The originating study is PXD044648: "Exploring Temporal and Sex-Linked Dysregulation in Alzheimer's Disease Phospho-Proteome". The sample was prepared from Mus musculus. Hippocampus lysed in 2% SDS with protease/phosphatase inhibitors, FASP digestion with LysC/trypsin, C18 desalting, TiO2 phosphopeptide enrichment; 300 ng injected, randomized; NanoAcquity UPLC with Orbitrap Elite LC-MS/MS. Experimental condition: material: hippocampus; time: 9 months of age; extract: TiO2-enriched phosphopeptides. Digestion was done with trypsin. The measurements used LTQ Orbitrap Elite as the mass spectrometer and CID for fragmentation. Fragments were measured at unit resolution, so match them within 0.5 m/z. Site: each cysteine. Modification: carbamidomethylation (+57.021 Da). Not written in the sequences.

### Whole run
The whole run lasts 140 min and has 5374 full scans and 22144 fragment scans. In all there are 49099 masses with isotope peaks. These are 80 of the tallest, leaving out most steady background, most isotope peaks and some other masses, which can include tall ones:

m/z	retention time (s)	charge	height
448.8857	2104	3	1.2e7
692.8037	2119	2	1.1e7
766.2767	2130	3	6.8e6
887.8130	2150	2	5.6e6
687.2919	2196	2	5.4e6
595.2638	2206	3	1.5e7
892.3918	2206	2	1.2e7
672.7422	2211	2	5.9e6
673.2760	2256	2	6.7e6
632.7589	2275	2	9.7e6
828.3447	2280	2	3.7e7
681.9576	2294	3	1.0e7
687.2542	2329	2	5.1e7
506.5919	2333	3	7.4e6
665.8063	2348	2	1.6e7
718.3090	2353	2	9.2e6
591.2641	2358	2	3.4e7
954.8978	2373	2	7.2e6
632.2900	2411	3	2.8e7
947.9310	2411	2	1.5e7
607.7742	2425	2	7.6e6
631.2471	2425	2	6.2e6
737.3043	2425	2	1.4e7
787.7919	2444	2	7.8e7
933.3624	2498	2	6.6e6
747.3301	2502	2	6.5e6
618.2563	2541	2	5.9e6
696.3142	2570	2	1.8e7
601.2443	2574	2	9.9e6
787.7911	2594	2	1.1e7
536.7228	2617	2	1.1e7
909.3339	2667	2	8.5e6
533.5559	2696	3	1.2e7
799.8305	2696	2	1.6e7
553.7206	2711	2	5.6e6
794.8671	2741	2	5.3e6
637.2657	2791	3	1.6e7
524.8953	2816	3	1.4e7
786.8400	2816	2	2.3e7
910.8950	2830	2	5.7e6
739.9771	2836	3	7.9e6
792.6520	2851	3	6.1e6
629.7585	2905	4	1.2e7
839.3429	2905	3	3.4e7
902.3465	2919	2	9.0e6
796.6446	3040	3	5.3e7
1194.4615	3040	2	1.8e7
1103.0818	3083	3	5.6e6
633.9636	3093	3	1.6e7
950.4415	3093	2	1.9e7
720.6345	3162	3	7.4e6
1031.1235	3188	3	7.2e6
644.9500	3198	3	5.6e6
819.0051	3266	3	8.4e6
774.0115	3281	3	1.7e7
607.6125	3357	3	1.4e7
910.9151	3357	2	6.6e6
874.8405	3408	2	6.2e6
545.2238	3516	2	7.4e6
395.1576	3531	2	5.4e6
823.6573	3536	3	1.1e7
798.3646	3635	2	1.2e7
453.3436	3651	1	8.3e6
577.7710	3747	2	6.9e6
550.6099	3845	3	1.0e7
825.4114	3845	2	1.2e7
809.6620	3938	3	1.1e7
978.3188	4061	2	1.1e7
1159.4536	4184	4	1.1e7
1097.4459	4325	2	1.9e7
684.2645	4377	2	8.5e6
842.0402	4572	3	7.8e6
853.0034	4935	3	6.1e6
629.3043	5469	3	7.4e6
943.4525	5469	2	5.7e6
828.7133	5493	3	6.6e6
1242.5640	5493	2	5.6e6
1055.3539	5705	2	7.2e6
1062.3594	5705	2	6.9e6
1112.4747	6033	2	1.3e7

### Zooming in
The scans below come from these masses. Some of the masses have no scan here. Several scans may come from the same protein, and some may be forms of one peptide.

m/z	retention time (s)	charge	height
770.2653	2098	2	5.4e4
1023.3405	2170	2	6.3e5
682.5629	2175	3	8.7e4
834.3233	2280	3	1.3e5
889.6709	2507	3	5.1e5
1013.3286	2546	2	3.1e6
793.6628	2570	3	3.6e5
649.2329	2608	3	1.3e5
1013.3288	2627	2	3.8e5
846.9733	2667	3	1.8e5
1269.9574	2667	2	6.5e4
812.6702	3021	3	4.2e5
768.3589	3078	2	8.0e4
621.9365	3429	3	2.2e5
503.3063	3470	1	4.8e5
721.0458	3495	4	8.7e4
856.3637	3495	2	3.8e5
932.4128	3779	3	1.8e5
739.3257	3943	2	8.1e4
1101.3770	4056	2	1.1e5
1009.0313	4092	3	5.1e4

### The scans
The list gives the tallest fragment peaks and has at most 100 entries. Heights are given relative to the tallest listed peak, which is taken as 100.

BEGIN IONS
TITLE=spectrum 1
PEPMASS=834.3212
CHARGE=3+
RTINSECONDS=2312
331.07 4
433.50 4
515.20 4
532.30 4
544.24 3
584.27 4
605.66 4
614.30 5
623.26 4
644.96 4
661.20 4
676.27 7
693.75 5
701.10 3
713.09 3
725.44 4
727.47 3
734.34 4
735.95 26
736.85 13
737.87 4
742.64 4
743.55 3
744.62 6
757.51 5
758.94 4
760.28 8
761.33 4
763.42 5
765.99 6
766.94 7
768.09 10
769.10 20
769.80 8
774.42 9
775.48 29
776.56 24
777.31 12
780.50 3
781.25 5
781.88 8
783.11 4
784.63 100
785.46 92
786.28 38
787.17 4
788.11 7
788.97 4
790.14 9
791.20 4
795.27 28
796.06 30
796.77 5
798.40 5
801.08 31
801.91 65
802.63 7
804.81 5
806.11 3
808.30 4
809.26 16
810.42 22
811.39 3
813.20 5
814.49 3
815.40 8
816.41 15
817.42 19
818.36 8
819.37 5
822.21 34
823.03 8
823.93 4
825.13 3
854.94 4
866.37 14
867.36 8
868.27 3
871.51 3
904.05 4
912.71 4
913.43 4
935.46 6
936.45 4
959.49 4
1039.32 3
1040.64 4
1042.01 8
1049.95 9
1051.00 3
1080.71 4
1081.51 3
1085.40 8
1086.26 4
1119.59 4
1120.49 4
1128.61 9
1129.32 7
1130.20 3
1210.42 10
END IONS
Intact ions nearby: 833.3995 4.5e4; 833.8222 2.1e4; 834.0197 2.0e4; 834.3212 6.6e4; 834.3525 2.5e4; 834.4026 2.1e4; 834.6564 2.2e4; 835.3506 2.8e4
Annotated peaks: 532.30 (y5); 676.27 (y7 +GS); 935.46 (y9 +VC); 817.42 (y15++); 734.34 (b14-H3PO4++); 774.42 (b14-H2O++); 1128.61 (b22-H3PO4++); 801.08 (precursor-H3PO4+++); 936.45 (y9 iso1)
Rank 1: HTPNTSDNEGSDT[+79.9663]EVCGSNSPSK picked at isotope +1
ID confidence: 15%
Close rivals: HTPNTSDNEGS[+79.9663]DTEVCGSNSPSK picked at isotope +1 (prob. 10%); HT[+79.9663]PNTSDNEGSDTEVCGSNSPSK picked at isotope +1 (prob. 10%); something else (prob. 65%)
The doubt is over which residue is modified.

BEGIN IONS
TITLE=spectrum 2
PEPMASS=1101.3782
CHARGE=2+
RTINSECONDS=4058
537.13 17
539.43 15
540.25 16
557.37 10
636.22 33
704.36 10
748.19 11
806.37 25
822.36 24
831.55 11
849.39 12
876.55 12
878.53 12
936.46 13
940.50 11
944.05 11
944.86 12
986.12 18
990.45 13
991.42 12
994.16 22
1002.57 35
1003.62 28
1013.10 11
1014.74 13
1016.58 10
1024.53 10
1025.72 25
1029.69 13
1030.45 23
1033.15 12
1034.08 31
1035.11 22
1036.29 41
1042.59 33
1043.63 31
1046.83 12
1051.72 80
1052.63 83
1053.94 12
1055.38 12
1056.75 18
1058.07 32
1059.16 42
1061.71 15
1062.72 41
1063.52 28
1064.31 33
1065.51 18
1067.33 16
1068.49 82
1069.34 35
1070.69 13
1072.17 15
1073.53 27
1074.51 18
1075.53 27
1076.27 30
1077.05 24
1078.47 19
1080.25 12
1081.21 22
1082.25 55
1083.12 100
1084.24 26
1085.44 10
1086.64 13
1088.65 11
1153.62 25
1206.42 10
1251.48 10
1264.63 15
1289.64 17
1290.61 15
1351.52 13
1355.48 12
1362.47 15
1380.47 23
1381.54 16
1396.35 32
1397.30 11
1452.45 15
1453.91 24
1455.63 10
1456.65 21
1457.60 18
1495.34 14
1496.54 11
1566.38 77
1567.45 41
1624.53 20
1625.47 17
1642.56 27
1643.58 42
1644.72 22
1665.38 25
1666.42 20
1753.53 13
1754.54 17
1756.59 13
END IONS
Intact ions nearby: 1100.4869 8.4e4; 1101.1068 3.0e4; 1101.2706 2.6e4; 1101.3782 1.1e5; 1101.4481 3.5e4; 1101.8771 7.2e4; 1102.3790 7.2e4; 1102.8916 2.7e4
Annotated peaks: 822.36 (y7); 1396.35 (y11); 1566.38 (y13 +GI); 1665.38 (y14 +V); 537.13 (b4); 636.22 (b5 +V); 806.37 (b7 +GI); 1251.48 (b10 +DS[+79.9663]Y); 1380.47 (b11 +E); 1495.34 (b12 +D); 1624.53 (b13 +E); 990.45 (b9-H3PO4); 1362.47 (b11-H2O); 1052.63 (precursor-H3PO4++); 1381.54 (b11 iso1); 1397.30 (y11 iso1); 1567.45 (y13 iso1); 1625.47 (b13 iso1); 1666.42 (y14 iso1)
Rank 1: DYEEVGIDS[+79.9663]YEDEDEGEE
ID confidence: 80%
Close rivals: DYEEVGIDSY[+79.9663]EDEDEGEE (prob. 5%)
The doubt is over which residue is modified.

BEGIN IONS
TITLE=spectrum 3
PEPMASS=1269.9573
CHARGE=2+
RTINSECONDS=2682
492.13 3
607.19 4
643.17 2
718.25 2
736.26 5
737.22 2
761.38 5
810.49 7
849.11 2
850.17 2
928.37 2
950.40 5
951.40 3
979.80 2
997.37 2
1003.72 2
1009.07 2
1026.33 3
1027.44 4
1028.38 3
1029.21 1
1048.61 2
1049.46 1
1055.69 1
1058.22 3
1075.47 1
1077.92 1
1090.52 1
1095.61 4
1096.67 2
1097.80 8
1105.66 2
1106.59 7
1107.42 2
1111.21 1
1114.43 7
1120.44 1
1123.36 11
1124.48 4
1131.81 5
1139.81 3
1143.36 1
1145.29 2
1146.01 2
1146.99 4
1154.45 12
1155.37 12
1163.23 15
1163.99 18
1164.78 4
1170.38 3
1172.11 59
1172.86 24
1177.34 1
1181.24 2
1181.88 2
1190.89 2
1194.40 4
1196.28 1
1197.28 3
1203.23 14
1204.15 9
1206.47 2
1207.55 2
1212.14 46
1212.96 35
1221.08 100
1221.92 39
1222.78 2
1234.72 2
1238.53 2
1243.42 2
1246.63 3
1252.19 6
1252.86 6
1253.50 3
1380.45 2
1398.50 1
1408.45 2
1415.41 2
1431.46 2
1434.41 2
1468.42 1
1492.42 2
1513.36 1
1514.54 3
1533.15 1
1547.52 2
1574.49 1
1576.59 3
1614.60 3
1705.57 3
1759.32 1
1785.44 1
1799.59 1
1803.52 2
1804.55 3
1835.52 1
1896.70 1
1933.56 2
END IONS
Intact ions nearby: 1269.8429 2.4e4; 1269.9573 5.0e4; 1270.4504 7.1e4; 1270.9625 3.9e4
Annotated peaks: 492.13 (y4); 607.19 (y5 +D); 736.26 (y6 +E); 950.40 (y8 +TI); 1155.37 (y19++); 1026.33 (b9); 1408.45 (b12 +S[+79.9663]TN); 1114.43 (y9-NH3); 1415.41 (y12-H3PO4); 1106.59 (y19-H3PO4++); 1163.99 (y20-H3PO4++); 928.37 (b9-H3PO4); 1705.57 (b15-H3PO4); 1221.08 (precursor-H3PO4++); 737.22 (y6 iso1); 951.40 (y8 iso1)
Rank 1: NDGVKES[+79.9663]SES[+79.9663]TNT[+79.9663]TIEDEDTK
ID confidence: 60%
Close rivals: NDGVKESS[+79.9663]ES[+79.9663]TNT[+79.9663]TIEDEDTK (prob. 10%); NDGVKES[+79.9663]SEST[+79.9663]NT[+79.9663]TIEDEDTK (prob. 10%); NDGVKES[+79.9663]SES[+79.9663]TNTT[+79.9663]IEDEDTK (prob. 5%)
The doubt is over which residue is modified.

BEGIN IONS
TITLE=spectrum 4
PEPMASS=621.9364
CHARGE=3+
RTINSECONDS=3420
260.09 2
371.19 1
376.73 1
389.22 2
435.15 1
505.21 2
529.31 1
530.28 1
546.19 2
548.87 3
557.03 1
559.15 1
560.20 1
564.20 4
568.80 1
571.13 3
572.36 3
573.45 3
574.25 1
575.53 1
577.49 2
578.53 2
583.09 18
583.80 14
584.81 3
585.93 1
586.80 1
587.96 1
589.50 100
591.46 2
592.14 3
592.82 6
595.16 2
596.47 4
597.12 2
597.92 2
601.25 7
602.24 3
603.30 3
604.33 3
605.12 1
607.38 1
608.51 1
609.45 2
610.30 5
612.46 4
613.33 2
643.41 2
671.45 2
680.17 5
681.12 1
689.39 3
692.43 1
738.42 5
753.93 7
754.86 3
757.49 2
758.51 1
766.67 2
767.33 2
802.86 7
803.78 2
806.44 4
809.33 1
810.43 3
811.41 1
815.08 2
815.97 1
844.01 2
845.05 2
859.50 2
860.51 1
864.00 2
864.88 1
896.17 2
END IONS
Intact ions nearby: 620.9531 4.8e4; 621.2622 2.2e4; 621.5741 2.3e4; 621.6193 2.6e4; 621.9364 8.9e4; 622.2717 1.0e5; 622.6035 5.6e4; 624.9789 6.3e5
Annotated peaks: 260.09 (y2 +LK); 601.25 (y5 +PDE); 806.44 (y13++); 864.00 (y14++ +D); 738.42 (b12++); 802.86 (b13++ +E); 859.50 (b14++ +L); 757.49 (y13-H3PO4++); 815.08 (y14-H3PO4++); 689.39 (b12-H3PO4++); 753.93 (b13-H3PO4++); 810.43 (b14-H3PO4++); 583.09 (b10-H3PO4++ or y5-H2O); 589.50 (precursor-H3PO4+++); 602.24 (y5 iso1)
Rank 1: HDLDRDCALS[+79.9663]PDELK
ID confidence: 99%

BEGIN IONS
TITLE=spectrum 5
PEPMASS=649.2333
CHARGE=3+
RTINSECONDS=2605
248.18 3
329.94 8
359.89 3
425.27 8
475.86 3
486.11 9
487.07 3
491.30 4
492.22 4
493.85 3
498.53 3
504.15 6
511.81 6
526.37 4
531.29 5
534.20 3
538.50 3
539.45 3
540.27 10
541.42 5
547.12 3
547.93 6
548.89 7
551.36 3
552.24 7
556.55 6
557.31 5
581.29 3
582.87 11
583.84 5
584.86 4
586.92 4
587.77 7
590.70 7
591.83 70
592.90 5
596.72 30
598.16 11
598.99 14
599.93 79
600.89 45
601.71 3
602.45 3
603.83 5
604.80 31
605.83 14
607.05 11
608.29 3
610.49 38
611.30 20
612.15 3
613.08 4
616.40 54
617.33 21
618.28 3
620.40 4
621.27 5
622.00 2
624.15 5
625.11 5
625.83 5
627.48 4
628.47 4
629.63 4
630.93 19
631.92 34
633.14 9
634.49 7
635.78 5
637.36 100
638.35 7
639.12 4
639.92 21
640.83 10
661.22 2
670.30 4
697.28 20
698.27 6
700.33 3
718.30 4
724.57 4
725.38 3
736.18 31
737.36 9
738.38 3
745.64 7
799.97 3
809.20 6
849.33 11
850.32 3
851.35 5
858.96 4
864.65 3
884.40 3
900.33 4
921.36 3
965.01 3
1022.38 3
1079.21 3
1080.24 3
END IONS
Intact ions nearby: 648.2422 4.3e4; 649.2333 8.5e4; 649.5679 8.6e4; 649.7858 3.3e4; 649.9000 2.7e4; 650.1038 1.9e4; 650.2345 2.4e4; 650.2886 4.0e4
Annotated peaks: 248.18 (y2 +TK); 736.18 (y6); 849.33 (y7 +I); 425.27 (y7++); 540.27 (b9-H2O++); 596.72 (b10-H2O++); 616.40 (precursor-H3PO4+++); 737.36 (y6 iso1); 850.32 (y7 iso1)
Rank 1: ESS[+79.9663]ES[+79.9663]TNTTIEDEDTK
ID confidence: 25%
Close rivals: ES[+79.9663]SES[+79.9663]TNTTIEDEDTK (prob. 20%); ES[+79.9663]S[+79.9663]ESTNTTIEDEDTK (prob. 15%); ESS[+79.9663]EST[+79.9663]NTTIEDEDTK (prob. 10%); something else (prob. 30%)
The doubt is over which residue is modified.

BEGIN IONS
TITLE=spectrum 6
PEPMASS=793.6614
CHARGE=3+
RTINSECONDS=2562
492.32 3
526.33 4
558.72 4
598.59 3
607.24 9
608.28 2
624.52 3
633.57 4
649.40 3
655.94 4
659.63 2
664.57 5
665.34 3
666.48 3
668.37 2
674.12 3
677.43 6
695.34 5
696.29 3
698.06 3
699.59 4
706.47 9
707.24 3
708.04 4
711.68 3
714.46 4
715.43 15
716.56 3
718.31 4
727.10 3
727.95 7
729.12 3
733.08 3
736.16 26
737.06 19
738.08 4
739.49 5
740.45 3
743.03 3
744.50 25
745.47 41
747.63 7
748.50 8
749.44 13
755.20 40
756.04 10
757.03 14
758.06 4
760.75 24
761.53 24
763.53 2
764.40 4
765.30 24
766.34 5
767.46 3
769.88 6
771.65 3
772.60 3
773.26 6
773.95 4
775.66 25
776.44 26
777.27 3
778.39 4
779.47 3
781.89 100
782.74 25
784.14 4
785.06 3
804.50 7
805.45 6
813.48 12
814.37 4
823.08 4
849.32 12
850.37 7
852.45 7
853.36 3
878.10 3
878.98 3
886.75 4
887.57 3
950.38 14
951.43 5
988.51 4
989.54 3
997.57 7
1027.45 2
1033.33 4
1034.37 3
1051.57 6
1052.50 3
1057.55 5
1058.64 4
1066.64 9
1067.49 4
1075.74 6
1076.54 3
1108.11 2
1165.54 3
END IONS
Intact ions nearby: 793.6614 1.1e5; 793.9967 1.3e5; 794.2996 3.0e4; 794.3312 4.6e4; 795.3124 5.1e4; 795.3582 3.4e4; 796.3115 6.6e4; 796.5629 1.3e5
Annotated peaks: 607.24 (y5); 736.16 (y6 +E); 849.32 (y7 +I); 950.38 (y8 +T); 1165.54 (y10 +NT); 781.89 (y13++ +ES[+79.9663]T); 715.43 (b13++); 776.44 (y14-H3PO4++); 706.47 (b13-H2O++); 757.03 (b14-H2O++); 813.48 (b15-H2O++); 1066.64 (b19++ or y19-H2O++); 608.28 (y5 iso1); 850.37 (y7 iso1); 951.43 (y8 iso1)
Rank 1: NDGVKESSES[+79.9663]TNTTIEDEDTK
ID confidence: 40%
Close rivals: NDGVKESS[+79.9663]ESTNTTIEDEDTK (prob. 25%); NDGVKES[+79.9663]SESTNTTIEDEDTK (prob. 20%); NDGVKESSEST[+79.9663]NTTIEDEDTK (prob. 15%)
The doubt is over which residue is modified.

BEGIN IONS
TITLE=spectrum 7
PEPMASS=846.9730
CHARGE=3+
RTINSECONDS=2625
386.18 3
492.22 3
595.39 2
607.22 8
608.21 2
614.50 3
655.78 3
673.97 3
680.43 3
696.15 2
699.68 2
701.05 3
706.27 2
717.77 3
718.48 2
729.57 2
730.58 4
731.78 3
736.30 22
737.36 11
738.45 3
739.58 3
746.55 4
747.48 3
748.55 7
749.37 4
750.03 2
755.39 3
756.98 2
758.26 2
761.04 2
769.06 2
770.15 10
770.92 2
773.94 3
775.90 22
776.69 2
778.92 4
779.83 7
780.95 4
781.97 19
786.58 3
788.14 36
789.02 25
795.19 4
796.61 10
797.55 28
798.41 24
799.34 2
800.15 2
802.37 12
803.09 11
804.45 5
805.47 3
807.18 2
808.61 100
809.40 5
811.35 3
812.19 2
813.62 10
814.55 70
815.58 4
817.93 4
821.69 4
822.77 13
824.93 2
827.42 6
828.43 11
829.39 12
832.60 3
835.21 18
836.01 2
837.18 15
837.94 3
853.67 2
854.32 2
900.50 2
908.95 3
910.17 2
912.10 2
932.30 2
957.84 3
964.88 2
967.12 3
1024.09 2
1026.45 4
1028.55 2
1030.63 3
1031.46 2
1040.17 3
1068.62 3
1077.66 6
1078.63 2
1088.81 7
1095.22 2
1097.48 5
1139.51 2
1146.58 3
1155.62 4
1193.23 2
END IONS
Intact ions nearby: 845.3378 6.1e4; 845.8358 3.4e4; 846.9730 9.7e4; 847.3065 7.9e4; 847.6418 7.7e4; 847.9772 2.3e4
Annotated peaks: 492.22 (y4); 607.22 (y5 +D); 736.30 (y6 +E); 386.18 (b4); 1026.45 (b9); 655.78 (b12-H3PO4++); 706.27 (b13-H3PO4++); 796.61 (b14-H3PO4++); 1097.48 (b19-H3PO4++); 837.18 (b14-H2O++ or b14-NH3++); 814.55 (precursor-H3PO4+++); 608.21 (y5 iso1); 737.36 (y6 iso1)
Rank 1: NDGVKES[+79.9663]SES[+79.9663]TNTT[+79.9663]IEDEDTK
ID confidence: 20%
Close rivals: NDGVKESS[+79.9663]ES[+79.9663]TNTT[+79.9663]IEDEDTK (prob. 20%); NDGVKES[+79.9663]SES[+79.9663]TNT[+79.9663]TIEDEDTK (prob. 10%); NDGVKESS[+79.9663]ES[+79.9663]TNT[+79.9663]TIEDEDTK (prob. 10%); something else (prob. 40%)
The doubt is over which residue is modified.

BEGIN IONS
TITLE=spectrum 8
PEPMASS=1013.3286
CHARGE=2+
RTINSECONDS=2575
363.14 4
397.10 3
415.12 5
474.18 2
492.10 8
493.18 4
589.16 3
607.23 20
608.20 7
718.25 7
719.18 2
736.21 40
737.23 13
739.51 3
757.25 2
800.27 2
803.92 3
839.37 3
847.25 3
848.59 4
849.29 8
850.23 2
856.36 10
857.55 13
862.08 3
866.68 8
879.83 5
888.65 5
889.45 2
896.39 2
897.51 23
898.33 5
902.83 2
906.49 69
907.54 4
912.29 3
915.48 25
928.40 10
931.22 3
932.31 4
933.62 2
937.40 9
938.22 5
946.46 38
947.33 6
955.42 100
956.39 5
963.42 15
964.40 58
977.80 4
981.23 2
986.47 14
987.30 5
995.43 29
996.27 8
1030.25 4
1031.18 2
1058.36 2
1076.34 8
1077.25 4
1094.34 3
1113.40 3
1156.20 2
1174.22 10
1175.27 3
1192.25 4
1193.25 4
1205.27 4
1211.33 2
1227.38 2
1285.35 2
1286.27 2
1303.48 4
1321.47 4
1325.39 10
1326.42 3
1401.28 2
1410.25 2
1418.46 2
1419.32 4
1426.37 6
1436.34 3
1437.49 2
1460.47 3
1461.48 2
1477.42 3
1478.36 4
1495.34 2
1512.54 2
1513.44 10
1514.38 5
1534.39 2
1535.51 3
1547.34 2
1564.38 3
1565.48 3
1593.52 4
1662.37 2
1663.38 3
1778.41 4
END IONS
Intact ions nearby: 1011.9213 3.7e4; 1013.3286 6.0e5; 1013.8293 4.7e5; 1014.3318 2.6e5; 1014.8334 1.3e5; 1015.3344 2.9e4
Annotated peaks: 363.14 (y3 +DTK); 492.10 (y4 +E); 607.23 (y5 +D); 736.21 (y6 +E); 849.29 (y7 +I); 1030.25 (y8 +T[+79.9663]); 1211.33 (y9 +T[+79.9663]); 1325.39 (y10 +N); 1426.37 (y11 +T); 1513.44 (y12 +S); 757.25 (y12++); 1419.32 (b11); 1534.39 (b12 +D); 1663.38 (b13 +E); 1778.41 (b14 +D); 474.18 (y4-H2O); 589.16 (y5-H2O); 718.25 (y6-H2O); 932.31 (y8-H3PO4); 1113.40 (y9-H3PO4); 1227.38 (y10-H3PO4); 856.36 (y14-H3PO4++); 415.12 (b4-H3PO4); 1192.25 (b10-H3PO4); 1321.47 (b11-H3PO4); 1401.28 (b11-H2O); 1436.34 (b12-H3PO4); 1565.48 (b13-H3PO4); 964.40 (precursor-H3PO4++); 608.20 (y5 iso1); 737.23 (y6 iso1); 850.23 (y7 iso1); 1031.18 (y8 iso1); 1326.42 (y10 iso1); 1437.49 (b12-H3PO4 iso1); 1514.38 (y12 iso1); 1535.51 (b12 iso1)
Rank 1: ESS[+79.9663]ESTNT[+79.9663]T[+79.9663]IEDEDTK
ID confidence: 45%
Close rivals: ES[+79.9663]SESTNT[+79.9663]T[+79.9663]IEDEDTK (prob. 30%); ESSES[+79.9663]TNT[+79.9663]T[+79.9663]IEDEDTK (prob. 10%)
The doubt is over which residue is modified.

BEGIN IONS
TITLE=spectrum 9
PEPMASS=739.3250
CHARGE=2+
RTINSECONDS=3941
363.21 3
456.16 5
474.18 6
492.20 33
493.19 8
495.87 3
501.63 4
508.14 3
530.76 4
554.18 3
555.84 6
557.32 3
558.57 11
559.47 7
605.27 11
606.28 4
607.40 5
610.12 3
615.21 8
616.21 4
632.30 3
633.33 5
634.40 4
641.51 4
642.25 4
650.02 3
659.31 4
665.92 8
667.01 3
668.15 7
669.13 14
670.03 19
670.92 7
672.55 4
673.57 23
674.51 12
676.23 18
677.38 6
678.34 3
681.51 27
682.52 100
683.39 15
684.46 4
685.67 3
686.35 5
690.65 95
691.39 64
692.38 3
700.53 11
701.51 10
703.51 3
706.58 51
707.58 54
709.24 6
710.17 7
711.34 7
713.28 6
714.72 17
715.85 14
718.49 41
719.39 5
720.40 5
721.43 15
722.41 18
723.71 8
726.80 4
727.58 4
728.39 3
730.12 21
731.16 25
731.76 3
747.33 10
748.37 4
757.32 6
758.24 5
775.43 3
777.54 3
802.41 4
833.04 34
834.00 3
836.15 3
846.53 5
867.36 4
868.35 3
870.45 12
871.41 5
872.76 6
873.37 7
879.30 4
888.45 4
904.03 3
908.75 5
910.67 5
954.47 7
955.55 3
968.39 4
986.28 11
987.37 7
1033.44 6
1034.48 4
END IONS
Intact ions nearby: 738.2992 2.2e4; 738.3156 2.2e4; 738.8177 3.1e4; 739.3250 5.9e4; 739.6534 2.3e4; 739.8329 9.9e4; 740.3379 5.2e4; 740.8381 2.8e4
Annotated peaks: 492.20 (y4); 605.27 (y5 +I); 676.23 (y6 +A); 747.33 (y7 +A); 615.21 (y11++); 665.92 (y12++ +T); 731.16 (b6); 986.28 (b9 +AAI); 474.18 (y4-H2O); 888.45 (b9-H3PO4); 968.39 (b9-H2O); 690.65 (precursor-H3PO4++); 730.12 (precursor-H2O++); 493.19 (y4 iso1); 606.28 (y5 iso1); 677.38 (y6 iso1); 748.37 (y7 iso1); 987.37 (b9 iso1)
Rank 1: FTT[+79.9663]SDVAAIETDK
ID confidence: 35%
Close rivals: FTTS[+79.9663]DVAAIETDK (prob. 30%); FT[+79.9663]TSDVAAIETDK (prob. 30%)
The doubt is over which residue is modified.

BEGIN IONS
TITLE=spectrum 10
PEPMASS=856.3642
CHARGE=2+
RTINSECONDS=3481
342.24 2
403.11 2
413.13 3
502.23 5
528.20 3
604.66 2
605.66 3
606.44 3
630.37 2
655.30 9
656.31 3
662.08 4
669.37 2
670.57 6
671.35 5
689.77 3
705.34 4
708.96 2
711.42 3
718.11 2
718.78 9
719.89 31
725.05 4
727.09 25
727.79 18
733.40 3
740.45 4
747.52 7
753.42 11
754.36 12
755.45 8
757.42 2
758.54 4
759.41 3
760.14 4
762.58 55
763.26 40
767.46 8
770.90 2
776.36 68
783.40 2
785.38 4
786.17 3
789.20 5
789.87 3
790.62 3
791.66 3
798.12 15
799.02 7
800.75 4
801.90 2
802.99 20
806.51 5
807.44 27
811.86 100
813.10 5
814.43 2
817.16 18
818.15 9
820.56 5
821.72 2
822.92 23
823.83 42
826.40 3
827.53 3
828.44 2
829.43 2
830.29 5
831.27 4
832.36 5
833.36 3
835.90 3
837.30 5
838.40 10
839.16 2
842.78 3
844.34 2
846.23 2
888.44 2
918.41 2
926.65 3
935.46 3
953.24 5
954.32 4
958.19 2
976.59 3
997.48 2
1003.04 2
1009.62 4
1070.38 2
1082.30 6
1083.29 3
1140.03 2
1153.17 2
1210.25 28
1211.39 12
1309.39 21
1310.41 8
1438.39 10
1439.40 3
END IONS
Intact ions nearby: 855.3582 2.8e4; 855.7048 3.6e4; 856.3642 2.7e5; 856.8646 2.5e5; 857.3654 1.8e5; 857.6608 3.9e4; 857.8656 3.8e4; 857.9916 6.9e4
Annotated peaks: 403.11 (y4); 502.23 (y5 +V); 630.37 (y7 +GA); 888.44 (y9 +EE); 413.13 (b4); 528.20 (b5 +D); 823.83 (b7 +S[+79.9663]E); 953.24 (b8 +E); 1082.30 (b9 +E); 1210.25 (b11 +GA); 1309.39 (b12 +V); 655.30 (b12++); 1438.39 (b13 +E); 719.89 (b13++); 776.36 (b14++ +L); 727.09 (b14-H3PO4++); 762.58 (b15-H3PO4++); 811.86 (b15++ or y15-H2O++); 807.44 (precursor-H3PO4++); 954.32 (b8 iso1); 1083.29 (b9 iso1); 1310.41 (b12 iso1); 1439.40 (b13 iso1)
Rank 1: ANRADS[+79.9663]EEEGAVELAA
ID confidence: 99%

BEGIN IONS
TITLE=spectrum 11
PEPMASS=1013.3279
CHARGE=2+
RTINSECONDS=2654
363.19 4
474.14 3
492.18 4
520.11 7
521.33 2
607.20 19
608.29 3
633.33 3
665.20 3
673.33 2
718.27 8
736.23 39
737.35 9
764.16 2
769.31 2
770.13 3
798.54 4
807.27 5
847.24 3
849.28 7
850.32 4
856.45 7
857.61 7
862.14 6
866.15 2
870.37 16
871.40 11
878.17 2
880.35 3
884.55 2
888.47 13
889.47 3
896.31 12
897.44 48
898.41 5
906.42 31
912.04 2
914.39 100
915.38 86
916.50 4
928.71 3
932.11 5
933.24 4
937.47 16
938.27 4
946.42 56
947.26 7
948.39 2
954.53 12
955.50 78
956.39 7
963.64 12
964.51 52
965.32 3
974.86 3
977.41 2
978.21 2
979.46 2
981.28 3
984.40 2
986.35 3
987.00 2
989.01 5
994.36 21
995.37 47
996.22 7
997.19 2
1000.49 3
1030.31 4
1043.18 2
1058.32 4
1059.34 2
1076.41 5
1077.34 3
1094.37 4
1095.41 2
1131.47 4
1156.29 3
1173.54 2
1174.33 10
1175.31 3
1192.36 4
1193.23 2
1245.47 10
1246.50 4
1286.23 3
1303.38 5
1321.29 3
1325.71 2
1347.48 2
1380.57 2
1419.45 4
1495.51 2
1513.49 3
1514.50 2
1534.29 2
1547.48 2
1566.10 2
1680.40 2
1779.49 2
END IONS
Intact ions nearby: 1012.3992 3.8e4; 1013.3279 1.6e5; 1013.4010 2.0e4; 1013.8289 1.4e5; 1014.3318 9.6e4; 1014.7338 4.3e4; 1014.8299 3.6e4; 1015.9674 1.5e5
Annotated peaks: 363.19 (y3 +DTK); 492.18 (y4 +E); 607.20 (y5 +D); 736.23 (y6 +E); 849.28 (y7 +I); 1030.31 (y8 +T[+79.9663]); 1131.47 (y9 +T); 1245.47 (y10 +N); 1513.49 (y12 +S[+79.9663]T); 1419.45 (b11); 1534.29 (b12 +D); 474.14 (y4-H2O); 718.27 (y6-H2O); 1495.51 (y12-H2O); 896.31 (y14-H2O++); 878.17 (b7-NH3); 978.21 (b8-H2O); 1192.36 (b10-H3PO4); 1321.29 (b11-H3PO4); 1680.40 (b14-H3PO4); 964.51 (precursor-H3PO4++); 608.29 (y5 iso1); 737.35 (y6 iso1); 850.32 (y7 iso1); 1193.23 (b10-H3PO4 iso1); 1246.50 (y10 iso1); 1514.50 (y12 iso1)
Rank 1: ESS[+79.9663]ES[+79.9663]TNTT[+79.9663]IEDEDTK
ID confidence: 40%
Close rivals: ES[+79.9663]SES[+79.9663]TNTT[+79.9663]IEDEDTK (prob. 25%); ESS[+79.9663]EST[+79.9663]NTT[+79.9663]IEDEDTK (prob. 15%); ES[+79.9663]S[+79.9663]ESTNTT[+79.9663]IEDEDTK (prob. 5%); something else (prob. 15%)
The doubt is over which residue is modified.

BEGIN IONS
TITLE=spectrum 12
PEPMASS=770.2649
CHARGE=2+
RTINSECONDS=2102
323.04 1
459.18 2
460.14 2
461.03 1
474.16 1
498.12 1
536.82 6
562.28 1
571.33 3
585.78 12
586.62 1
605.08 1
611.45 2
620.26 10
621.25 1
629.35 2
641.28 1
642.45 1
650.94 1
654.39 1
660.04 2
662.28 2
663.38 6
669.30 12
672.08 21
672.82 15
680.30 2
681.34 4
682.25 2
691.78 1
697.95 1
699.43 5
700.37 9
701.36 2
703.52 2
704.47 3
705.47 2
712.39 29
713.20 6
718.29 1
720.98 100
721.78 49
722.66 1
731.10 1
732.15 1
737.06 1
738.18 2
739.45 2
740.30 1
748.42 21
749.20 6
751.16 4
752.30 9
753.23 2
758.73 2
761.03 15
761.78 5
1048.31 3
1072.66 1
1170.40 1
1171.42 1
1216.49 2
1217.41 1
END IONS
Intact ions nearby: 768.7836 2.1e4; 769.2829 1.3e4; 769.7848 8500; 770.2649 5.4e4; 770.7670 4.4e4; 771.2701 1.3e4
Annotated peaks: 585.78 (y9++); 669.30 (y10++ +S[+79.9663]); 536.82 (y9-H3PO4++); 620.26 (y10-H3PO4++); 498.12 (b5-H3PO4); 720.98 (precursor-H3PO4++); 761.03 (precursor-H2O++)
Rank 1: SDS[+79.9663]PES[+79.9663]DTEREK
ID confidence: 60%
Close rivals: SDS[+79.9663]PESDT[+79.9663]EREK (prob. 25%); something else (prob. 15%)
The doubt is over which residue is modified.

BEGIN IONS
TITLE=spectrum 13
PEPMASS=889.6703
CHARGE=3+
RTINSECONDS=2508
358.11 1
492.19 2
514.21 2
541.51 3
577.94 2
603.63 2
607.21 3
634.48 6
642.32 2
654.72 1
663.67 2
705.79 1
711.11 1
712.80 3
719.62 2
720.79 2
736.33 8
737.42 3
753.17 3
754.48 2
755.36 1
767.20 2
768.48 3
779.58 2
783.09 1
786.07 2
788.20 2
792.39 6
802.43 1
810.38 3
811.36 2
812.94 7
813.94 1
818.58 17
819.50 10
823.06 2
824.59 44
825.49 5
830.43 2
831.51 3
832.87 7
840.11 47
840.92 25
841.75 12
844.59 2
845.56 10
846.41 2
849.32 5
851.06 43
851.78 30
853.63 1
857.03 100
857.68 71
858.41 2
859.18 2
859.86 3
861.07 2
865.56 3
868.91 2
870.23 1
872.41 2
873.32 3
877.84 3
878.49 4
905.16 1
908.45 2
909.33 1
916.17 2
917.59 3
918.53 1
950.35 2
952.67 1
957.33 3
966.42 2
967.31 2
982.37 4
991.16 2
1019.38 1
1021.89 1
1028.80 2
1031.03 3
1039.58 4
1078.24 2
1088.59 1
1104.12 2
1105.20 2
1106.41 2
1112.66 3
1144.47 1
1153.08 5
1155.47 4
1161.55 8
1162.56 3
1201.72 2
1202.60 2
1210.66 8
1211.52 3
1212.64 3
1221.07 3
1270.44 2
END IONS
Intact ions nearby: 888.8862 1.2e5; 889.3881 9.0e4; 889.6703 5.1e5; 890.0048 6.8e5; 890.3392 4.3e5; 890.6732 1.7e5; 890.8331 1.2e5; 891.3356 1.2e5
Annotated peaks: no assignments
Rank 1: unknown

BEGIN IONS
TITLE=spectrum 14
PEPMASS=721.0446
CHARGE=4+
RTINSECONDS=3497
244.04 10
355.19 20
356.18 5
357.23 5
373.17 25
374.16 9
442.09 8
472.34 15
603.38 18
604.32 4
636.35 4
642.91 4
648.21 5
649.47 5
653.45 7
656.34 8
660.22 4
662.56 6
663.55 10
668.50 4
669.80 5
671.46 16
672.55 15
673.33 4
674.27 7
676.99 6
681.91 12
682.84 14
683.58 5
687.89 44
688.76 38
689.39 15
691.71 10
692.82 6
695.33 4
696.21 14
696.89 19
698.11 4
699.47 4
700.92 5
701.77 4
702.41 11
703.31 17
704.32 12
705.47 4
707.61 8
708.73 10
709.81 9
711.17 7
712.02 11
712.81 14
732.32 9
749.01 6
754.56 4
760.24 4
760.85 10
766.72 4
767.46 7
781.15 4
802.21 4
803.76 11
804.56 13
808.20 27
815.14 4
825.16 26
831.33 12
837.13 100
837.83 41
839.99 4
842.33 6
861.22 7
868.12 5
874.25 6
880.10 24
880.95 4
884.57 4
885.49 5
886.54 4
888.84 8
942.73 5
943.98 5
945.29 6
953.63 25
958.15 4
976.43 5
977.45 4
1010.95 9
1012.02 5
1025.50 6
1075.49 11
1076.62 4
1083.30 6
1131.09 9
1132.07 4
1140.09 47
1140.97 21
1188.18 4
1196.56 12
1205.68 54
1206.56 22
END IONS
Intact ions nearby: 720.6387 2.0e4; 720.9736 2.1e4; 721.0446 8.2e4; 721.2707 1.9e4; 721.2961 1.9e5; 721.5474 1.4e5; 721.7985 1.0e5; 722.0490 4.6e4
Annotated peaks: 244.04 (y2 +PK); 373.17 (y3 +E); 472.34 (y4 +V); 603.38 (y5 +M); 732.32 (y6 +E); 976.43 (y8 +DE); 804.56 (y13++); 687.89 (y17+++); 702.41 (b12++); 953.63 (b16++); 1010.95 (b17++ +D); 1075.49 (b18++ +E); 1140.09 (b19++ +E); 1205.68 (b20++ +M); 355.19 (y3-H2O); 442.09 (b4-H3PO4); 653.45 (b12-H3PO4++); 839.99 (b15-H3PO4++); 1131.09 (b19-H2O++); 1196.56 (b20-H2O++); 696.89 (precursor-H3PO4++++); 356.18 (y3-H2O iso1); 604.32 (y5 iso1); 977.45 (y8 iso1)
Rank 1: ETQT[+79.9663]PLATHQSEEDEEDEEMVEPK
ID confidence: 70%
Close rivals: ET[+79.9663]QTPLATHQSEEDEEDEEMVEPK (prob. 15%); ETQTPLATHQS[+79.9663]EEDEEDEEMVEPK (prob. 10%)
The doubt is over which residue is modified.

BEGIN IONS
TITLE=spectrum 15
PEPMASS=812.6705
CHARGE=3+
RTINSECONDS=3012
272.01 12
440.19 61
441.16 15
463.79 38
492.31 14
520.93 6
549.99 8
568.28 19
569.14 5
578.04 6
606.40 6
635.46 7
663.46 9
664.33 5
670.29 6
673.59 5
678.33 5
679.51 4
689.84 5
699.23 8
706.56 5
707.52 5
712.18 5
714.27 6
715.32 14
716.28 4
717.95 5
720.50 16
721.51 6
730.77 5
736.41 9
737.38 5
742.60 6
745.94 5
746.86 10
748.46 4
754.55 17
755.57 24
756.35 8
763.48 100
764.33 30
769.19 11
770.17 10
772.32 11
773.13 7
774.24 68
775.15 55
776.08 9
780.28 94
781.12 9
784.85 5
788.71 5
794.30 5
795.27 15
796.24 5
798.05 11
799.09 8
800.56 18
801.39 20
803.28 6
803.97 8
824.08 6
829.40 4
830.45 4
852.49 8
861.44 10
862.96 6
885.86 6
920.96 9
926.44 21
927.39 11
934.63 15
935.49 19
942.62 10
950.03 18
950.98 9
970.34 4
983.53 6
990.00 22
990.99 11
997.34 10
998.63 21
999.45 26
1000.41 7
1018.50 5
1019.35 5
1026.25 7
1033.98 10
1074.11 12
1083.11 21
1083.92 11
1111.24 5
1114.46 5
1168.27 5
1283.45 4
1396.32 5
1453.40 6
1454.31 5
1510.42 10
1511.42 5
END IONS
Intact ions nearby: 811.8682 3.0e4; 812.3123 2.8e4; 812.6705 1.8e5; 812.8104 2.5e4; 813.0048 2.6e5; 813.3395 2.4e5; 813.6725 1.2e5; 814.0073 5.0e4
Annotated peaks: 272.01 (y2 +PR); 440.19 (y4 +PA); 568.28 (y5 +Q); 715.32 (y6 +F); 772.32 (y7 +G); 829.40 (y8 +G); 926.44 (y9 +P); 463.79 (y9++); 983.53 (y10 +G); 492.31 (y10++); 606.40 (y14++); 663.46 (y16++ +GG); 720.50 (y18++ +GG); 862.96 (y20++ +ER); 1018.50 (y23++ +S[+79.9663]GS); 712.18 (b7); 997.34 (b9 +ER); 1111.24 (b11 +GG); 1168.27 (b12 +G); 670.29 (b15++ +GGG); 699.23 (b16++ +G); 1453.40 (b17 +G); 1510.42 (b18 +G); 861.44 (b21++ +PGG); 1083.11 (b25++); 678.33 (b17-H3PO4++); 746.86 (b18-H2O++); 795.27 (b19-H2O++); 885.86 (b22-H3PO4++); 950.03 (b23-H3PO4++); 990.00 (b23-H2O++); 1033.98 (b25-H3PO4++); 1074.11 (b25-H2O++); 755.57 (b18++ or b19-H3PO4++); 934.63 (b22++ or y22++); 998.63 (b24-H3PO4++ or b23++); 780.28 (precursor-H3PO4+++); 441.16 (y4 iso1); 569.14 (y5 iso1); 716.28 (y6 iso1); 773.13 (y7 iso1); 927.39 (y9 iso1); 1454.31 (b17 iso1); 1511.42 (b18 iso1)
Rank 1: [+42.0106]-ADGDS[+79.9663]GSERGGGGGGGGGPGGFQPAPR
ID confidence: 60%
Close rivals: [+42.0106]-ADGDSGS[+79.9663]ERGGGGGGGGGPGGFQPAPR (prob. 35%)
The doubt is over which residue is modified.

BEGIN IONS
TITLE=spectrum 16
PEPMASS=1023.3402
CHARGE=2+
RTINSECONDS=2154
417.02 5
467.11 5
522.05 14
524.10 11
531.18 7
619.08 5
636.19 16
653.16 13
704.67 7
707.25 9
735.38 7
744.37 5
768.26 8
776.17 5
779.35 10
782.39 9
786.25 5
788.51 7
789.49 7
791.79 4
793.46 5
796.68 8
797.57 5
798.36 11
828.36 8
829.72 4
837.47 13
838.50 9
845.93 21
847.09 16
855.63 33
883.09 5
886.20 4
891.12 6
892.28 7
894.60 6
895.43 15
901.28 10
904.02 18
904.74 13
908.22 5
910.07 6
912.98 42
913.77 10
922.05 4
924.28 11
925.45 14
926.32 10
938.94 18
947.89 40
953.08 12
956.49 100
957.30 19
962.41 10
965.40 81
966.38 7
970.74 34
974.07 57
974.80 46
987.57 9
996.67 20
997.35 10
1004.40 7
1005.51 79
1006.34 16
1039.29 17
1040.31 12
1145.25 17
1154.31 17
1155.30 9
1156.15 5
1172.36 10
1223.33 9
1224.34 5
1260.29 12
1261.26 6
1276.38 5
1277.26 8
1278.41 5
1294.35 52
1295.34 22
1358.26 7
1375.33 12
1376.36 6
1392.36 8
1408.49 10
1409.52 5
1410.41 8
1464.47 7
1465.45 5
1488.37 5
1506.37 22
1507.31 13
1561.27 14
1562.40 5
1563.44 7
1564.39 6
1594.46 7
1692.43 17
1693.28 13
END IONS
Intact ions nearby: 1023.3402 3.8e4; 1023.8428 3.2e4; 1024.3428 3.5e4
Annotated peaks: 522.05 (y5); 636.19 (y6 +N); 707.25 (y7 +A); 1145.25 (y10 +RDS[+79.9663]); 1260.29 (y11 +D); 1375.33 (y12 +D); 1561.27 (y14 +GE); 845.93 (y15++ +E); 786.25 (b7); 901.28 (b8 +D); 1172.36 (b10 +RD); 1410.41 (b12 +S[+79.9663]A); 970.74 (b17++); 776.17 (y8-H3PO4); 891.12 (y9-H3PO4); 1277.26 (y12-H3PO4); 467.11 (b4-H2O); 524.10 (b5-H2O); 653.16 (b6-H2O); 768.26 (b7-H2O); 1039.29 (b9-H2O); 1154.31 (b10-H2O); 1392.36 (b12-H2O); 1506.37 (b13-H2O); 1563.44 (b14-H2O); 1692.43 (b15-H2O); 922.05 (b17-H3PO4++); 974.07 (precursor-H3PO4++); 1040.31 (b9-H2O iso1); 1155.30 (b10-H2O iso1); 1261.26 (y11 iso1); 1278.41 (y12-H3PO4 iso1); 1376.36 (y12 iso1); 1507.31 (b13-H2O iso1); 1562.40 (y14 iso1); 1693.28 (b15-H2O iso1)
Rank 1: EPEEGEDDRDS[+79.9663]ANGEDDS
ID confidence: 99%

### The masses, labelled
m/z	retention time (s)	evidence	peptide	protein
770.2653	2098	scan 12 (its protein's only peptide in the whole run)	SDS[+79.9663]PES[+79.9663]DTEREK (site uncertain)	Prpf40a (rests on one peptide)
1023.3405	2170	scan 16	EPEEGEDDRDS[+79.9663]ANGEDDS	Hnrnpc
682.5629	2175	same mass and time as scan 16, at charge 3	EPEEGEDDRDS[+79.9663]ANGEDDS	Hnrnpc
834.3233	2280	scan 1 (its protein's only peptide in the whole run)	HTPNTSDNEGSDT[+79.9663]EVCGSNSPSK picked at isotope +1 (only a guess)	Pdzd8, if the peptide is right (rests on one peptide)
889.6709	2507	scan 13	unknown	-
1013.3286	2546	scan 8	ESS[+79.9663]ESTNT[+79.9663]T[+79.9663]IEDEDTK (site uncertain)	Camk2a
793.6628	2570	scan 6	NDGVKESSES[+79.9663]TNTTIEDEDTK (site uncertain)	Camk2a
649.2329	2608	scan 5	ESS[+79.9663]ES[+79.9663]TNTTIEDEDTK (only a guess)	Camk2a, if the peptide is right
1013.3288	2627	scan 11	ESS[+79.9663]ES[+79.9663]TNTT[+79.9663]IEDEDTK (only a guess)	Camk2a, if the peptide is right
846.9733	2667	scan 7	NDGVKES[+79.9663]SES[+79.9663]TNTT[+79.9663]IEDEDTK (only a guess)	Camk2a, if the peptide is right
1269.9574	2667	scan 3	NDGVKES[+79.9663]SES[+79.9663]TNT[+79.9663]TIEDEDTK (site uncertain)	Camk2a
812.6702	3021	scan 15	[+42.0106]-ADGDS[+79.9663]GSERGGGGGGGGGPGGFQPAPR (site uncertain)	Purb
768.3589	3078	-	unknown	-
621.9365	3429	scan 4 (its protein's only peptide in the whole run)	HDLDRDCALS[+79.9663]PDELK	Rhot1 (rests on one peptide)
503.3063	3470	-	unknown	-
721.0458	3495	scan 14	ETQT[+79.9663]PLATHQSEEDEEDEEMVEPK (site uncertain)	Dync1i1
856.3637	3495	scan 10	ANRADS[+79.9663]EEEGAVELAA	Dync1i1
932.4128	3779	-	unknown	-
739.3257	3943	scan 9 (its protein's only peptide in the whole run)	FTT[+79.9663]SDVAAIETDK (site uncertain)	Hk1 (rests on one peptide)
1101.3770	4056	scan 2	DYEEVGIDS[+79.9663]YEDEDEGEE (site uncertain)	Tuba4a
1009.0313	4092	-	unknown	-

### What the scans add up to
- Scans 3, 6 and 8: 2 peptides of Calcium/calmodulin-dependent protein kinase type II subunit alpha (Camk2a, P11798). These scans cover residues 324-344 of its 478 residues. Scans 5, 7 and 11 may belong here too.
- Scans 10 and 14: 2 peptides of Cytoplasmic dynein 1 intermediate chain 1 (Dync1i1, O88485). These scans cover residues 152-175 and 613-628 of its 628 residues.